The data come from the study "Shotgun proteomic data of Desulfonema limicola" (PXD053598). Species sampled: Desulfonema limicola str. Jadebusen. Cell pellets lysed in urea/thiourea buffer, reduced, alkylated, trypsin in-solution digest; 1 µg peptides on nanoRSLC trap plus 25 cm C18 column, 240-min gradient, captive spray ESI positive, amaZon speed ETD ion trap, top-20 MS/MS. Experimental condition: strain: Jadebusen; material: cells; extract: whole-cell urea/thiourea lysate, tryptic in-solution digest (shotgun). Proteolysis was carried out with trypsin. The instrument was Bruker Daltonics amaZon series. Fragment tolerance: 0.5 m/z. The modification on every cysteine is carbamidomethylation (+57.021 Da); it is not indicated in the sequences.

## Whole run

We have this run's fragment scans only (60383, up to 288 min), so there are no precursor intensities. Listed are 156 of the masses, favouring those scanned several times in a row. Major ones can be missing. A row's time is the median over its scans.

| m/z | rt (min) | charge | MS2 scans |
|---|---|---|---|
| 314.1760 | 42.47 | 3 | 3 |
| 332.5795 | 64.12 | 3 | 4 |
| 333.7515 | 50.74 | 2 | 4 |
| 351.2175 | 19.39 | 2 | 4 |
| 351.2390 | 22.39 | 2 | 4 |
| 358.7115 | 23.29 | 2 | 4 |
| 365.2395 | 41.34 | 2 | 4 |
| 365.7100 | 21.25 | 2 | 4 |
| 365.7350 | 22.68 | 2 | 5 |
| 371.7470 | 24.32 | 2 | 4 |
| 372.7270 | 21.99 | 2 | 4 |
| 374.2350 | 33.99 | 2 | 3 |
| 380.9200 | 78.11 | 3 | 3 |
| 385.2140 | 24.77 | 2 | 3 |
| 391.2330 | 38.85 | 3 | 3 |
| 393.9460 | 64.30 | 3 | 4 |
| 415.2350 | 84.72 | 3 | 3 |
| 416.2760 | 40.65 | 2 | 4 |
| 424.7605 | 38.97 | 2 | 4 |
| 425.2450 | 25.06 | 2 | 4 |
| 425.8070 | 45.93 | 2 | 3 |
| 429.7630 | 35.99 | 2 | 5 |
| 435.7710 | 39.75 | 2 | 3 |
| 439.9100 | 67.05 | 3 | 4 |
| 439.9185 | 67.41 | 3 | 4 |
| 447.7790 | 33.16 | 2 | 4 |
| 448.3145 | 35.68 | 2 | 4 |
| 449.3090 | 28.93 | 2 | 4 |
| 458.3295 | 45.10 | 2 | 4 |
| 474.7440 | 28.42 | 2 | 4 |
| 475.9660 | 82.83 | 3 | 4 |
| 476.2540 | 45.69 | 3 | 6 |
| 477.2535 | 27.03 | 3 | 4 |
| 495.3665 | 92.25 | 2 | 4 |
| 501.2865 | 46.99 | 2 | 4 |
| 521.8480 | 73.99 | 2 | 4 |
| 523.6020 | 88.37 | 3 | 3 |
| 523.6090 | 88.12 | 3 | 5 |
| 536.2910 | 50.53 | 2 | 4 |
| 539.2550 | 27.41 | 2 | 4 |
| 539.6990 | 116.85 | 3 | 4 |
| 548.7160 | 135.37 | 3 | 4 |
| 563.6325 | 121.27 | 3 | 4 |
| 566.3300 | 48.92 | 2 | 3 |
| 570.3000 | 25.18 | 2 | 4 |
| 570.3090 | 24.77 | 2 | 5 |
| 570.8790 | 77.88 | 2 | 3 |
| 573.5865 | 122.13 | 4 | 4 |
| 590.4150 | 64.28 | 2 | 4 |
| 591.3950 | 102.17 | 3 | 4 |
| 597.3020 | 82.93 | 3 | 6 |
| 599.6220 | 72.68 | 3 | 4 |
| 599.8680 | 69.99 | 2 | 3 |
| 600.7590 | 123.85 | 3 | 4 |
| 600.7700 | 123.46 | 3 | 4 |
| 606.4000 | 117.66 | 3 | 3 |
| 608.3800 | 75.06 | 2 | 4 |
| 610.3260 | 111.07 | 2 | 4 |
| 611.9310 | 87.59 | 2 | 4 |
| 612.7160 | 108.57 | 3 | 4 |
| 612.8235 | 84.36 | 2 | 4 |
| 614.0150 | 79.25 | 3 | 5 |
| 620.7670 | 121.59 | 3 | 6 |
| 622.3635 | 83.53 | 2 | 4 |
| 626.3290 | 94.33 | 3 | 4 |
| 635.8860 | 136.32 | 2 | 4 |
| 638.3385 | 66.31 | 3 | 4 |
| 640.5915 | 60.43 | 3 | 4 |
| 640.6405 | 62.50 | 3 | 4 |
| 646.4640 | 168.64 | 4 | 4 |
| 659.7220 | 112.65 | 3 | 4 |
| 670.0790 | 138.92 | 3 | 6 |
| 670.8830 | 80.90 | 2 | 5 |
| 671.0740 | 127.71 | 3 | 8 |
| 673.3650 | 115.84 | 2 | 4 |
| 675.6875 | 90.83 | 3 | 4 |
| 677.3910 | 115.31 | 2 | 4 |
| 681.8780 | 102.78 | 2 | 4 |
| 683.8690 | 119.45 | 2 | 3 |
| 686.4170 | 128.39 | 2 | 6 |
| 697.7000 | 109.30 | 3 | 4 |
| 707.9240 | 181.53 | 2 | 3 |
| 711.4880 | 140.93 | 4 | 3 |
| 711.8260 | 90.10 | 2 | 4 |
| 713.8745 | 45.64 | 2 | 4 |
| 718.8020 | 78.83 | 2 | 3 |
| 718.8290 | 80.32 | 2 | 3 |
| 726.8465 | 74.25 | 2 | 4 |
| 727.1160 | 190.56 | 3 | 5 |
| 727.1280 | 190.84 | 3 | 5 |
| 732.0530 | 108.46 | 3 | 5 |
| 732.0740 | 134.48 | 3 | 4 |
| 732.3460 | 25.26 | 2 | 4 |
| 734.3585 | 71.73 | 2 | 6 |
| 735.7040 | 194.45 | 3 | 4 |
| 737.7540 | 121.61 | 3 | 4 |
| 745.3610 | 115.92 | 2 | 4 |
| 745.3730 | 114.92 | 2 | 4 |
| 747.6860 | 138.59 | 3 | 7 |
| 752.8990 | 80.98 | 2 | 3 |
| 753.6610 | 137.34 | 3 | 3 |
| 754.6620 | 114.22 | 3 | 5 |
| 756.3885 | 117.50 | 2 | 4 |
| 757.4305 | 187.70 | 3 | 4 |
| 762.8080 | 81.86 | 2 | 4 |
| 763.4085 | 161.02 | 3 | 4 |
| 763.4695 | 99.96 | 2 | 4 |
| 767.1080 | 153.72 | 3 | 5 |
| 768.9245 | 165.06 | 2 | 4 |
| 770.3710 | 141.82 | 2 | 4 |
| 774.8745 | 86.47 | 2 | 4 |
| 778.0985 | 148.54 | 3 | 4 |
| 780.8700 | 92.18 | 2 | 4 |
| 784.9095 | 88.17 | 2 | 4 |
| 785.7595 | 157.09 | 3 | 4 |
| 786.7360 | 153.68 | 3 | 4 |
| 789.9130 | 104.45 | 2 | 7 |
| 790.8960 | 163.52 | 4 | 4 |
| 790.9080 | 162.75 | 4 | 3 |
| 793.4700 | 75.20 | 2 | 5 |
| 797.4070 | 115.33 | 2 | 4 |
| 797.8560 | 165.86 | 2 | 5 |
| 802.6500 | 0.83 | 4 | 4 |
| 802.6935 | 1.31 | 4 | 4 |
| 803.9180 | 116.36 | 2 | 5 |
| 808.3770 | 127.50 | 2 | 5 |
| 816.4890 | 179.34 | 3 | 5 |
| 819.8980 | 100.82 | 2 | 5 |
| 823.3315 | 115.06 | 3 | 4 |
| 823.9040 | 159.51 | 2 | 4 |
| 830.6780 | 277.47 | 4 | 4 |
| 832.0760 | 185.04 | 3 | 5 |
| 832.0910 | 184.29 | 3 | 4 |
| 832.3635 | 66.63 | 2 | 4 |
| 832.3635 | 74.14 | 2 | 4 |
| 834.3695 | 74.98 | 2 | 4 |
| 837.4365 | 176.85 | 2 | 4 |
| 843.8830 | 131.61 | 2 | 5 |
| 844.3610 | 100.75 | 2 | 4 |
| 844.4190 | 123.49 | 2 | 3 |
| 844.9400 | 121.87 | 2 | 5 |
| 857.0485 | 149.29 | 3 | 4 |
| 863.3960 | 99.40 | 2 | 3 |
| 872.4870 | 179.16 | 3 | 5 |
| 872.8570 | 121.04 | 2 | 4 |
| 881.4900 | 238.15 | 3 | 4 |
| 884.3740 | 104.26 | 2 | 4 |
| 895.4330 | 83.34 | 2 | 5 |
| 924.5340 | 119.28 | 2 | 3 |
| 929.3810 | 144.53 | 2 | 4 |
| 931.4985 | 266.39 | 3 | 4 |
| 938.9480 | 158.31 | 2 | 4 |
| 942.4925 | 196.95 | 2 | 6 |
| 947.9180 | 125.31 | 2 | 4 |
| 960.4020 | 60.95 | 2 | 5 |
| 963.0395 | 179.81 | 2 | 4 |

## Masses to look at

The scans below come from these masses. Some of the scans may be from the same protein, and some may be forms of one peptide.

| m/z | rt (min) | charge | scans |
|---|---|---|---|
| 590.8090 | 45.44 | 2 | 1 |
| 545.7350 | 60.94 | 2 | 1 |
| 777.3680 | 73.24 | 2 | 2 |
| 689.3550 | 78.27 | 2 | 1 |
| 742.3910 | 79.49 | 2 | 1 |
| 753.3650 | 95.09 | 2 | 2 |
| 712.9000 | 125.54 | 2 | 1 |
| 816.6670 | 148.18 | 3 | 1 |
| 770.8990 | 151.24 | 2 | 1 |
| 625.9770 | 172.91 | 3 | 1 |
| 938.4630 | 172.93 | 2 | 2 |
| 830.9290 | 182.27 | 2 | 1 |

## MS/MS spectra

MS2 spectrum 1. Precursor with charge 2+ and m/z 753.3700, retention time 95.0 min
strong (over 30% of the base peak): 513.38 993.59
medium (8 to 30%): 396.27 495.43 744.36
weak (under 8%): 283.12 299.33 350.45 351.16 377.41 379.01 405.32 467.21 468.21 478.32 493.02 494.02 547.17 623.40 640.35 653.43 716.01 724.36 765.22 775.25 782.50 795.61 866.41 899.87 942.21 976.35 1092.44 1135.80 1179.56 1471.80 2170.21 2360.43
Ranking:
1. GGLVSVPTATSMTER (prob. 0.99)
From: AMP binding domains-containing protein (dnl_54330, A0A975GIX6)
Fragment matches:
| m/z | ion |
|---|---|
| 396.27 | b5-H2O |
| 405.32 | y3 |
| 495.43 | b6-H2O |
| 513.38 | b6 |
| 623.40 | y5 |
| 724.36 | y6 |
| 744.36 | p-H2O 2+ |
| 782.50 | b9 |
| 993.59 | y9 |
| 1179.56 | y11 |

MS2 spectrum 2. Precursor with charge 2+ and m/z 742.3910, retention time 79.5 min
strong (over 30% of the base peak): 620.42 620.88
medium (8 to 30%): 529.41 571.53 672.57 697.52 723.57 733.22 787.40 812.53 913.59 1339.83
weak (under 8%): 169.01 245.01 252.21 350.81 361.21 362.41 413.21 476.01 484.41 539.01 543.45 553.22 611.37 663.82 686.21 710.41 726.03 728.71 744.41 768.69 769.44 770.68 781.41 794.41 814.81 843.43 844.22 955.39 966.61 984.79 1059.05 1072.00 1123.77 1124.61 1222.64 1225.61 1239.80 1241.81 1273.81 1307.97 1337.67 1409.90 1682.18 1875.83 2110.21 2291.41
Ranking:
1. IMPASATDPAPATLK (prob. 0.99)
From: Cell adhesion related domain (CARDB)-containing protein (dnl_01830, A0A975B394)
Fragment matches:
| m/z | ion |
|---|---|
| 245.01 | b2 |
| 361.21 | y3 |
| 413.21 | b4 |
| 529.41 | y5 |
| 543.45 | a6 |
| 553.22 | b6-H2O |
| 571.53 | b6 |
| 611.37 | y13-H2O 2+ |
| 620.42 | y13 2+ |
| 672.57 | b7 |
| 686.21 | y14 2+ |
| 697.52 | y7 |
| 733.22 | p-H2O 2+ |
| 769.44 | b8-H2O |
| 787.40 | b8 |
| 794.41 | y8-H2O |
| 812.53 | y8 |
| 913.59 | y9 |
| 955.39 | b10 |
| 966.61 | y10-H2O |
| 984.79 | y10 |
| 1123.77 | b12 |
| 1222.64 | y13-NH3 |
| 1239.80 | y13 |
| 1337.67 | b14 |

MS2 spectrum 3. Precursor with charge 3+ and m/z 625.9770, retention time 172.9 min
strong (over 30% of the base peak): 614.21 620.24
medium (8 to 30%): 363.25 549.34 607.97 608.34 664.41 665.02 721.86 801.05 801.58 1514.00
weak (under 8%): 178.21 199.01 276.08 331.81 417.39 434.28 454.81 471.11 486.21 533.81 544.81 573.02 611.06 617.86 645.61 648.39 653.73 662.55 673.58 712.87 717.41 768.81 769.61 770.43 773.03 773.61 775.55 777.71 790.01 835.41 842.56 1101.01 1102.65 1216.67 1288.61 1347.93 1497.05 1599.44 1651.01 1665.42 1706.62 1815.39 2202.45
Ranking:
1. LGEGTGAALAMELIDASTR (prob. 0.90)
From: Nicotinate-nucleotide--dimethylbenzimidazole phosphoribosyltransferase (cobT, A0A975GEH6)
Fragment matches:
| m/z | ion |
|---|---|
| 276.08 | y2 |
| 331.81 | y6 2+ |
| 363.25 | y3 |
| 417.39 | y4-NH3 |
| 434.28 | y4 |
| 549.34 | y5 |
| 607.97 | b13 2+ |
| 620.24 | p-H2O 3+ |
| 662.55 | y6 |
| 664.41 | b14 2+ |
| 712.87 | b15-H2O 2+ |
| 721.86 | b15 2+ |
| 775.55 | y7 |
| 801.05 | b17 2+ |
| 842.56 | b18-H2O 2+ |
| 1514.00 | b16 |

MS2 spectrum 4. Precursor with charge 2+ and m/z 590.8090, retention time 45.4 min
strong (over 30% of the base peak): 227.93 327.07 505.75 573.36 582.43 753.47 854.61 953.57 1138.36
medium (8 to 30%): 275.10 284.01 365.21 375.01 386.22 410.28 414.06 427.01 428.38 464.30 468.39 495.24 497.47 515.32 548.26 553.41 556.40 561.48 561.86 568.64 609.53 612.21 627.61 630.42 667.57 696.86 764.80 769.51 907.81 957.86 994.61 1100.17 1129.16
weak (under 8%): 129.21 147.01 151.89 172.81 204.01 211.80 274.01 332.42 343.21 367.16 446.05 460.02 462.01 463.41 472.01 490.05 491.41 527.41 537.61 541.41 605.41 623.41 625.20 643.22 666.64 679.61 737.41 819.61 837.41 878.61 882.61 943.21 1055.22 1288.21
Ranking:
1. VQVTSTPTYGK (prob. 0.99)
From: DNA-directed RNA polymerase subunit alpha (rpoA, A0A975B501)
Fragment matches:
| m/z | ion |
|---|---|
| 129.21 | y1-H2O |
| 147.01 | y1 |
| 204.01 | y2 |
| 227.93 | b2 |
| 327.07 | b3 |
| 367.16 | y3 |
| 410.28 | b4-H2O |
| 428.38 | b4 |
| 468.39 | y4 |
| 497.47 | b5-H2O |
| 515.32 | b5 |
| 541.41 | y10 2+ |
| 548.26 | y5-NH3 |
| 753.47 | y7 |
| 837.41 | y8-NH3 |
| 854.61 | y8 |
| 953.57 | y9 |

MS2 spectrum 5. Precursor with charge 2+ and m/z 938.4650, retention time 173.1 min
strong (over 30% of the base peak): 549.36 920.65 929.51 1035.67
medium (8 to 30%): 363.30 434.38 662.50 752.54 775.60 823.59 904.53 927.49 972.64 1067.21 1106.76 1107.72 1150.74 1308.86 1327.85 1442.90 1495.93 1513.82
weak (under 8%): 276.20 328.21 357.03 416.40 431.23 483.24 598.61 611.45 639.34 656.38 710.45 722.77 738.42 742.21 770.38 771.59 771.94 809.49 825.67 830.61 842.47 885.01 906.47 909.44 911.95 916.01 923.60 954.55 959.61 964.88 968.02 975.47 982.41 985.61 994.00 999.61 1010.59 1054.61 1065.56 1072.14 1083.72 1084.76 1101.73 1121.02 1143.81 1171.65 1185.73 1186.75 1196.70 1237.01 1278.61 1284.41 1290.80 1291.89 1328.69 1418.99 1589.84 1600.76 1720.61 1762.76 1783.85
The same neutral mass as scan 3, at another charge and at about the same time. Recurring here: scan 3's b16, y2, y3, y4, y5, y6 and y7.
Ranking:
1. LGEGTGAALAMELIDASTR (prob. 0.99)
From: Nicotinate-nucleotide--dimethylbenzimidazole phosphoribosyltransferase (cobT, A0A975GEH6)
Fragment matches:
| m/z | ion |
|---|---|
| 276.20 | y2 |
| 363.30 | y3 |
| 416.40 | y4-H2O |
| 434.38 | y4 |
| 549.36 | y5 |
| 662.50 | y6 |
| 752.54 | b9-H2O |
| 775.60 | y7 |
| 823.59 | b10-H2O |
| 904.53 | y8 |
| 929.51 | p-H2O 2+ |
| 954.55 | b11-H2O |
| 972.64 | b11 |
| 1035.67 | y9 |
| 1083.72 | b12-H2O |
| 1084.76 | b12-H2O iso1 |
| 1101.73 | b12 |
| 1106.76 | y10 |
| 1107.72 | y10 iso1 |
| 1196.70 | b13-H2O |
| 1290.80 | y12 |
| 1327.85 | b14 |
| 1328.69 | b14 iso1 |
| 1418.99 | y14 |
| 1442.90 | b15 |
| 1495.93 | b16-H2O |
| 1513.82 | b16 |

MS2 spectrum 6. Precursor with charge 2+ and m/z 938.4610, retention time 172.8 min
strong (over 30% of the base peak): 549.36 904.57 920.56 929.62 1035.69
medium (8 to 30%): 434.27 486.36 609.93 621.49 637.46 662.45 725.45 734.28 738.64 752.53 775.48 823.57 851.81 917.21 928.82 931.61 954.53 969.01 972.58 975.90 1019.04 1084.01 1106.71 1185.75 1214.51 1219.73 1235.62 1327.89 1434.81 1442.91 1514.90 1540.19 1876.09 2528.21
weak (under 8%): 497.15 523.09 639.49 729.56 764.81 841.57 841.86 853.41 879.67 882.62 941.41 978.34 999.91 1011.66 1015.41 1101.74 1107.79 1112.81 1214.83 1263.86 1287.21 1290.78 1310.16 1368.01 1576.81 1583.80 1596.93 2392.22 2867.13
The same neutral mass as scan 3, at another charge and at about the same time. Shared peaks include that scan's y4, y5, y6 and y7.
Ranking:
1. LGEGTGAALAMELIDASTR (prob. 0.99)
From: Nicotinate-nucleotide--dimethylbenzimidazole phosphoribosyltransferase (cobT, A0A975GEH6)
Fragment matches:
| m/z | ion |
|---|---|
| 434.27 | y4 |
| 497.15 | b6-H2O |
| 549.36 | y5 |
| 639.49 | b8-H2O |
| 662.45 | y6 |
| 752.53 | b9-H2O |
| 775.48 | y7 |
| 823.57 | b10-H2O |
| 841.57 | b10 |
| 853.41 | y17 2+ |
| 904.57 | y8 |
| 929.62 | p-H2O 2+ |
| 954.53 | b11-H2O |
| 972.58 | b11 |
| 1035.69 | y9 |
| 1101.74 | b12 |
| 1106.71 | y10 |
| 1107.79 | y10 iso1 |
| 1214.51 | b13 |
| 1219.73 | y11 |
| 1290.78 | y12 |
| 1327.89 | b14 |
| 1442.91 | b15 |
| 1576.81 | y16 |
| 1583.80 | b17-NH3 |

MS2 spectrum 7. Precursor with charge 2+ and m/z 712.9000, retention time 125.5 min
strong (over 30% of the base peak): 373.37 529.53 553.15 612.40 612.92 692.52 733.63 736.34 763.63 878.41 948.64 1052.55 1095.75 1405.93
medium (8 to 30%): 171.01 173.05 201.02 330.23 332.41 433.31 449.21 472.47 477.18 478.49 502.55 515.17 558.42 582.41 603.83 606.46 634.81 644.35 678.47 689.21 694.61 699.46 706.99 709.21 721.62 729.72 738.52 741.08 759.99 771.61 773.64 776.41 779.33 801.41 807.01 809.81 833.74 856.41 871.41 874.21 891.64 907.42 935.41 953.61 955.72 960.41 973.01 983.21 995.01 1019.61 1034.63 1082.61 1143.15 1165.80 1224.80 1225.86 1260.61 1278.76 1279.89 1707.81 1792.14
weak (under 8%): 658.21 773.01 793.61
Ranking:
1. TVEFGQAYGVLIK (prob. 0.99)
From: Thiol peroxidase (tpx, A0A975B6W3)
Fragment matches:
| m/z | ion |
|---|---|
| 330.23 | b3 |
| 373.37 | y3 |
| 472.47 | y4 |
| 529.53 | y5 |
| 612.92 | y11 2+ |
| 644.35 | b6-H2O |
| 692.52 | y6 |
| 733.63 | b7 |
| 763.63 | y7 |
| 891.64 | y8 |
| 948.64 | y9 |
| 953.61 | b9 |
| 1034.63 | b10-H2O |
| 1052.55 | b10 |
| 1095.75 | y10 |
| 1165.80 | b11 |
| 1224.80 | y11 |
| 1225.86 | y11 iso1 |
| 1278.76 | b12 |

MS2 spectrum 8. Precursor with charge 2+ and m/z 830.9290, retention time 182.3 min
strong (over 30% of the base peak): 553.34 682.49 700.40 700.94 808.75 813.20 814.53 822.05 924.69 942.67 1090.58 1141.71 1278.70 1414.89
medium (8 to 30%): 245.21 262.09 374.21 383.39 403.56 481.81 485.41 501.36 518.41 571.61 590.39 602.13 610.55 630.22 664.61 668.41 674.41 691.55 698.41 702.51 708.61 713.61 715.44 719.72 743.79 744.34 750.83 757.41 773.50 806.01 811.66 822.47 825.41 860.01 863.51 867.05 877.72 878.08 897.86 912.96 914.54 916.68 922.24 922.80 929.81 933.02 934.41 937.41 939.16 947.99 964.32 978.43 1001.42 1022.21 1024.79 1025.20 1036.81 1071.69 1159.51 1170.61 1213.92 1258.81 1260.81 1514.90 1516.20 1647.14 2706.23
Ranking:
1. FNWAAEIFEGLHVK (prob. 0.99)
From: AMP binding domains-containing protein (dnl_54330, A0A975GIX6)
Fragment matches:
| m/z | ion |
|---|---|
| 245.21 | b2-NH3 |
| 262.09 | b2 |
| 383.39 | y3 |
| 501.36 | b4-H2O |
| 553.34 | y5 |
| 590.39 | b5 |
| 682.49 | y6 |
| 691.55 | y12-H2O 2+ or a6 |
| 700.40 | y12 2+ |
| 702.51 | b6-NH3 |
| 708.61 | b12 2+ |
| 757.41 | y13 2+ |
| 814.53 | b7-H2O |
| 822.05 | p-H2O 2+ |
| 942.67 | y8 |
| 1071.69 | y9 |
| 1090.58 | b9-H2O |
| 1213.92 | y11 |
| 1260.81 | b11-H2O |
| 1278.70 | b11 |
| 1514.90 | b13 |

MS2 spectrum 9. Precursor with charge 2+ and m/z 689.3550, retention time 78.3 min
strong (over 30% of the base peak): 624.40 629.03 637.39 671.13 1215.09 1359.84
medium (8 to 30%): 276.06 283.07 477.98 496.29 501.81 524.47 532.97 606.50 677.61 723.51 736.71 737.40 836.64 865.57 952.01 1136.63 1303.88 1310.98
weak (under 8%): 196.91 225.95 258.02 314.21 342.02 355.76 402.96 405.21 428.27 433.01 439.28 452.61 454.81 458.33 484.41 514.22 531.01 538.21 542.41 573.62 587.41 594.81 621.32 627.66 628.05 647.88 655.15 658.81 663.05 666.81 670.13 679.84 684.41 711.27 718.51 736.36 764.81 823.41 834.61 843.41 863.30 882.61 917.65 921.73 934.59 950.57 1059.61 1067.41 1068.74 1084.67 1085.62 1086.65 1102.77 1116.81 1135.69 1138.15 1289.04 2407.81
Ranking:
1. EIANNLVQGYEK (prob. 0.99)
From: Trigger factor (tig, A0A975BEP6)
Fragment matches:
| m/z | ion |
|---|---|
| 276.06 | y2 |
| 314.21 | b3 |
| 428.27 | b4 |
| 439.28 | y3 |
| 496.29 | y4 |
| 514.22 | a5 |
| 524.47 | b5-H2O |
| 532.97 | y9 2+ |
| 542.41 | b5 |
| 606.50 | y5-H2O |
| 624.40 | y5 |
| 637.39 | b6-H2O |
| 723.51 | y6 |
| 736.71 | b7-H2O |
| 737.40 | b7-NH3 |
| 836.64 | y7 |
| 865.57 | b8-NH3 |
| 882.61 | b8 |
| 921.73 | b9-H2O |
| 950.57 | y8 |
| 1084.67 | b10-H2O |
| 1085.62 | b10-NH3 |
| 1102.77 | b10 |
| 1135.69 | y10 |

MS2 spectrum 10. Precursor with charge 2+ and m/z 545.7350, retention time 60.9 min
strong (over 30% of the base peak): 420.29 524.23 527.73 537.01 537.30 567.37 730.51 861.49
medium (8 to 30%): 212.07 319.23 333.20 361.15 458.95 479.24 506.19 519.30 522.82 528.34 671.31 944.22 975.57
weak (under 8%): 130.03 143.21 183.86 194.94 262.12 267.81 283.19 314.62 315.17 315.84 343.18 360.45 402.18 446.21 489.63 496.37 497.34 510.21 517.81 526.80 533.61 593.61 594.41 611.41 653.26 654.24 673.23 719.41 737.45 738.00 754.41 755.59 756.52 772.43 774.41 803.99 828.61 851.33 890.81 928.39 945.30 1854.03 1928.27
Ranking:
1. DNMYFTGDK (prob. 0.99)
From: AMP binding domains-containing protein (dnl_54330, A0A975GIX6)
Fragment matches:
| m/z | ion |
|---|---|
| 130.03 | y1-NH3 |
| 212.07 | b2-H2O |
| 262.12 | y2 |
| 319.23 | y3 |
| 333.20 | a3 |
| 343.18 | b3-H2O |
| 361.15 | b3 |
| 402.18 | y4-H2O |
| 420.29 | y4 |
| 479.24 | y8-H2O 2+ |
| 496.37 | a4 |
| 506.19 | b4-H2O |
| 524.23 | b4 |
| 537.01 | p-H2O 2+ |
| 567.37 | y5 |
| 653.26 | b5-H2O |
| 654.24 | b5-NH3 |
| 671.31 | b5 |
| 730.51 | y6 |
| 754.41 | b6-H2O |
| 755.59 | b6-H2O iso1 |
| 772.43 | b6 |
| 861.49 | y7 |
| 975.57 | y8 |

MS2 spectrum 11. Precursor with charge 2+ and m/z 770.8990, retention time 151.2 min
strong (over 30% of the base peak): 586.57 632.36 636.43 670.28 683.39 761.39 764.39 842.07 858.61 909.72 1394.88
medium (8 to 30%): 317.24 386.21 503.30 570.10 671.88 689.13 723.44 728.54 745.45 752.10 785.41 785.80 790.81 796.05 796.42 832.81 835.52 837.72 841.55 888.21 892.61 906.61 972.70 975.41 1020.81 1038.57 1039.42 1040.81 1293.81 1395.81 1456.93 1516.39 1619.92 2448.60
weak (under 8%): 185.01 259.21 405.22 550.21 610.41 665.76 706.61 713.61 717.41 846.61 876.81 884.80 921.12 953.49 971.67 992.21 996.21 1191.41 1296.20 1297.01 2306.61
Ranking:
1. SDFGYILLEDAAVK (prob. 0.99)
From: PilC beta-propeller domain-containing protein (dnl_55950, A0A975BDJ5)
Fragment matches:
| m/z | ion |
|---|---|
| 185.01 | b2-H2O |
| 317.24 | y3 |
| 503.30 | y5 |
| 570.10 | b5 |
| 632.36 | y6 |
| 670.28 | y12 2+ |
| 683.39 | b6 |
| 745.45 | y7 |
| 796.42 | b7 |
| 841.55 | y8-NH3 |
| 858.61 | y8 |
| 953.49 | y9-H2O |
| 971.67 | y9 |
| 1038.57 | b9 |
| 1394.88 | b13 |
| 1395.81 | b13 iso1 |

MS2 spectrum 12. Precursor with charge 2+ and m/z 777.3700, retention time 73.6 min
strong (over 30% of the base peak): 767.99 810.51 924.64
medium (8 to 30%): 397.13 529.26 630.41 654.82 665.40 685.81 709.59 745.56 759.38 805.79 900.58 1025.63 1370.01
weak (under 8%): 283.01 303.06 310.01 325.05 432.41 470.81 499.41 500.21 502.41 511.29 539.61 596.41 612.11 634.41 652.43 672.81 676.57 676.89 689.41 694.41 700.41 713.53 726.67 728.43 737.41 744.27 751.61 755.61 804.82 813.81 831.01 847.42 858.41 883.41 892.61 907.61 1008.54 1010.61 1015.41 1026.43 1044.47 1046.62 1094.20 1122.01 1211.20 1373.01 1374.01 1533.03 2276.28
Ranking:
1. ALCAITNPTTNSYK (prob. 0.99)
From: Glutamine synthetase (glnA, A0A975BDG1)
Fragment matches:
| m/z | ion |
|---|---|
| 397.13 | y3 |
| 529.26 | b5 |
| 596.41 | y11-H2O 2+ |
| 630.41 | b6 |
| 676.57 | y12-H2O 2+ |
| 685.81 | y12 2+ |
| 713.53 | y6 |
| 744.27 | b7 |
| 767.99 | p-H2O 2+ |
| 810.51 | y7 |
| 907.61 | y8-NH3 |
| 924.64 | y8 |
| 1008.54 | y9-NH3 |
| 1025.63 | y9 or b10-H2O |
| 1370.01 | y12 |

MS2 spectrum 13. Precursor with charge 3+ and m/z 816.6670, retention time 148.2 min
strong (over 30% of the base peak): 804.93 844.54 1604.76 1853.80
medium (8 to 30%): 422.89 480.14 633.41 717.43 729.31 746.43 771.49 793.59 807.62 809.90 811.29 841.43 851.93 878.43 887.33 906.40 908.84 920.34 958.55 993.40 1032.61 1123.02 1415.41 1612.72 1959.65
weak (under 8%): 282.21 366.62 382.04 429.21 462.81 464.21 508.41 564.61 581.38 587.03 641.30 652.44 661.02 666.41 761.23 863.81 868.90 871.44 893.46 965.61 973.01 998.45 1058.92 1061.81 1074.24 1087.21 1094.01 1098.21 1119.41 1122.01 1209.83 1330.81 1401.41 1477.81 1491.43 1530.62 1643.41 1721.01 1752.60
Ranking:
1. DFYGQTESTCMIGNPPWMEGK (prob. 0.90)
From: AMP binding domains-containing protein (dnl_54330, A0A975GIX6)
Fragment matches:
| m/z | ion |
|---|---|
| 422.89 | y7 2+ |
| 464.21 | y4 |
| 480.14 | y8 2+ |
| 508.41 | y9 2+ |
| 633.41 | y5-NH3 |
| 661.02 | b11 2+ |
| 717.43 | b12 2+ |
| 729.31 | y6-H2O |
| 761.23 | y13 2+ |
| 841.43 | b7 |
| 844.54 | y7 |
| 868.90 | y15 2+ |
| 958.55 | y8 |
| 993.40 | b17 2+ |
| 998.45 | y9-NH3 |
| 1123.02 | b19 2+ |
| 1604.76 | b14 |

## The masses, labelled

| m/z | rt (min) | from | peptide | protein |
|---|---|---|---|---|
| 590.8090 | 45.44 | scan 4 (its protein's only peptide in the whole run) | VQVTSTPTYGK | rpoA (rests on one peptide) |
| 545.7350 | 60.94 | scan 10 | DNMYFTGDK | AMP binding domains-containing protein (A0A975GIX6) |
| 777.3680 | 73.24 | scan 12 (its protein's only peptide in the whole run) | ALCAITNPTTNSYK | glnA (rests on one peptide) |
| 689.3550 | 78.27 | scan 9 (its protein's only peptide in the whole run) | EIANNLVQGYEK | tig (rests on one peptide) |
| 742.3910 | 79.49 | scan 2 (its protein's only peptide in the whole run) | IMPASATDPAPATLK | Cell adhesion related domain (CARDB)-containing protein (A0A975B394) (rests on one peptide) |
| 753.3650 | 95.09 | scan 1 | GGLVSVPTATSMTER | AMP binding domains-containing protein (A0A975GIX6) |
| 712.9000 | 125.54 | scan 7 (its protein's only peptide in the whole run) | TVEFGQAYGVLIK | tpx (rests on one peptide) |
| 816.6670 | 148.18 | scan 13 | DFYGQTESTCMIGNPPWMEGK | AMP binding domains-containing protein (A0A975GIX6) |
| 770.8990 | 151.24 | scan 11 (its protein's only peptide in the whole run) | SDFGYILLEDAAVK | PilC beta-propeller domain-containing protein (A0A975BDJ5) (rests on one peptide) |
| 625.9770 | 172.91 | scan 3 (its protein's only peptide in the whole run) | LGEGTGAALAMELIDASTR | cobT (rests on one peptide) |
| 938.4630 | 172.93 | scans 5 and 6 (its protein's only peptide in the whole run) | LGEGTGAALAMELIDASTR | cobT (rests on one peptide) |
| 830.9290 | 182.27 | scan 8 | FNWAAEIFEGLHVK | AMP binding domains-containing protein (A0A975GIX6) |

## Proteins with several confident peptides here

- Scans 1, 8, 10 and 13: 4 peptides of AMP binding domains-containing protein (dnl_54330, A0A975GIX6). These scans cover residues 42-55, 123-137, 351-371 and 434-442 of its 585 residues.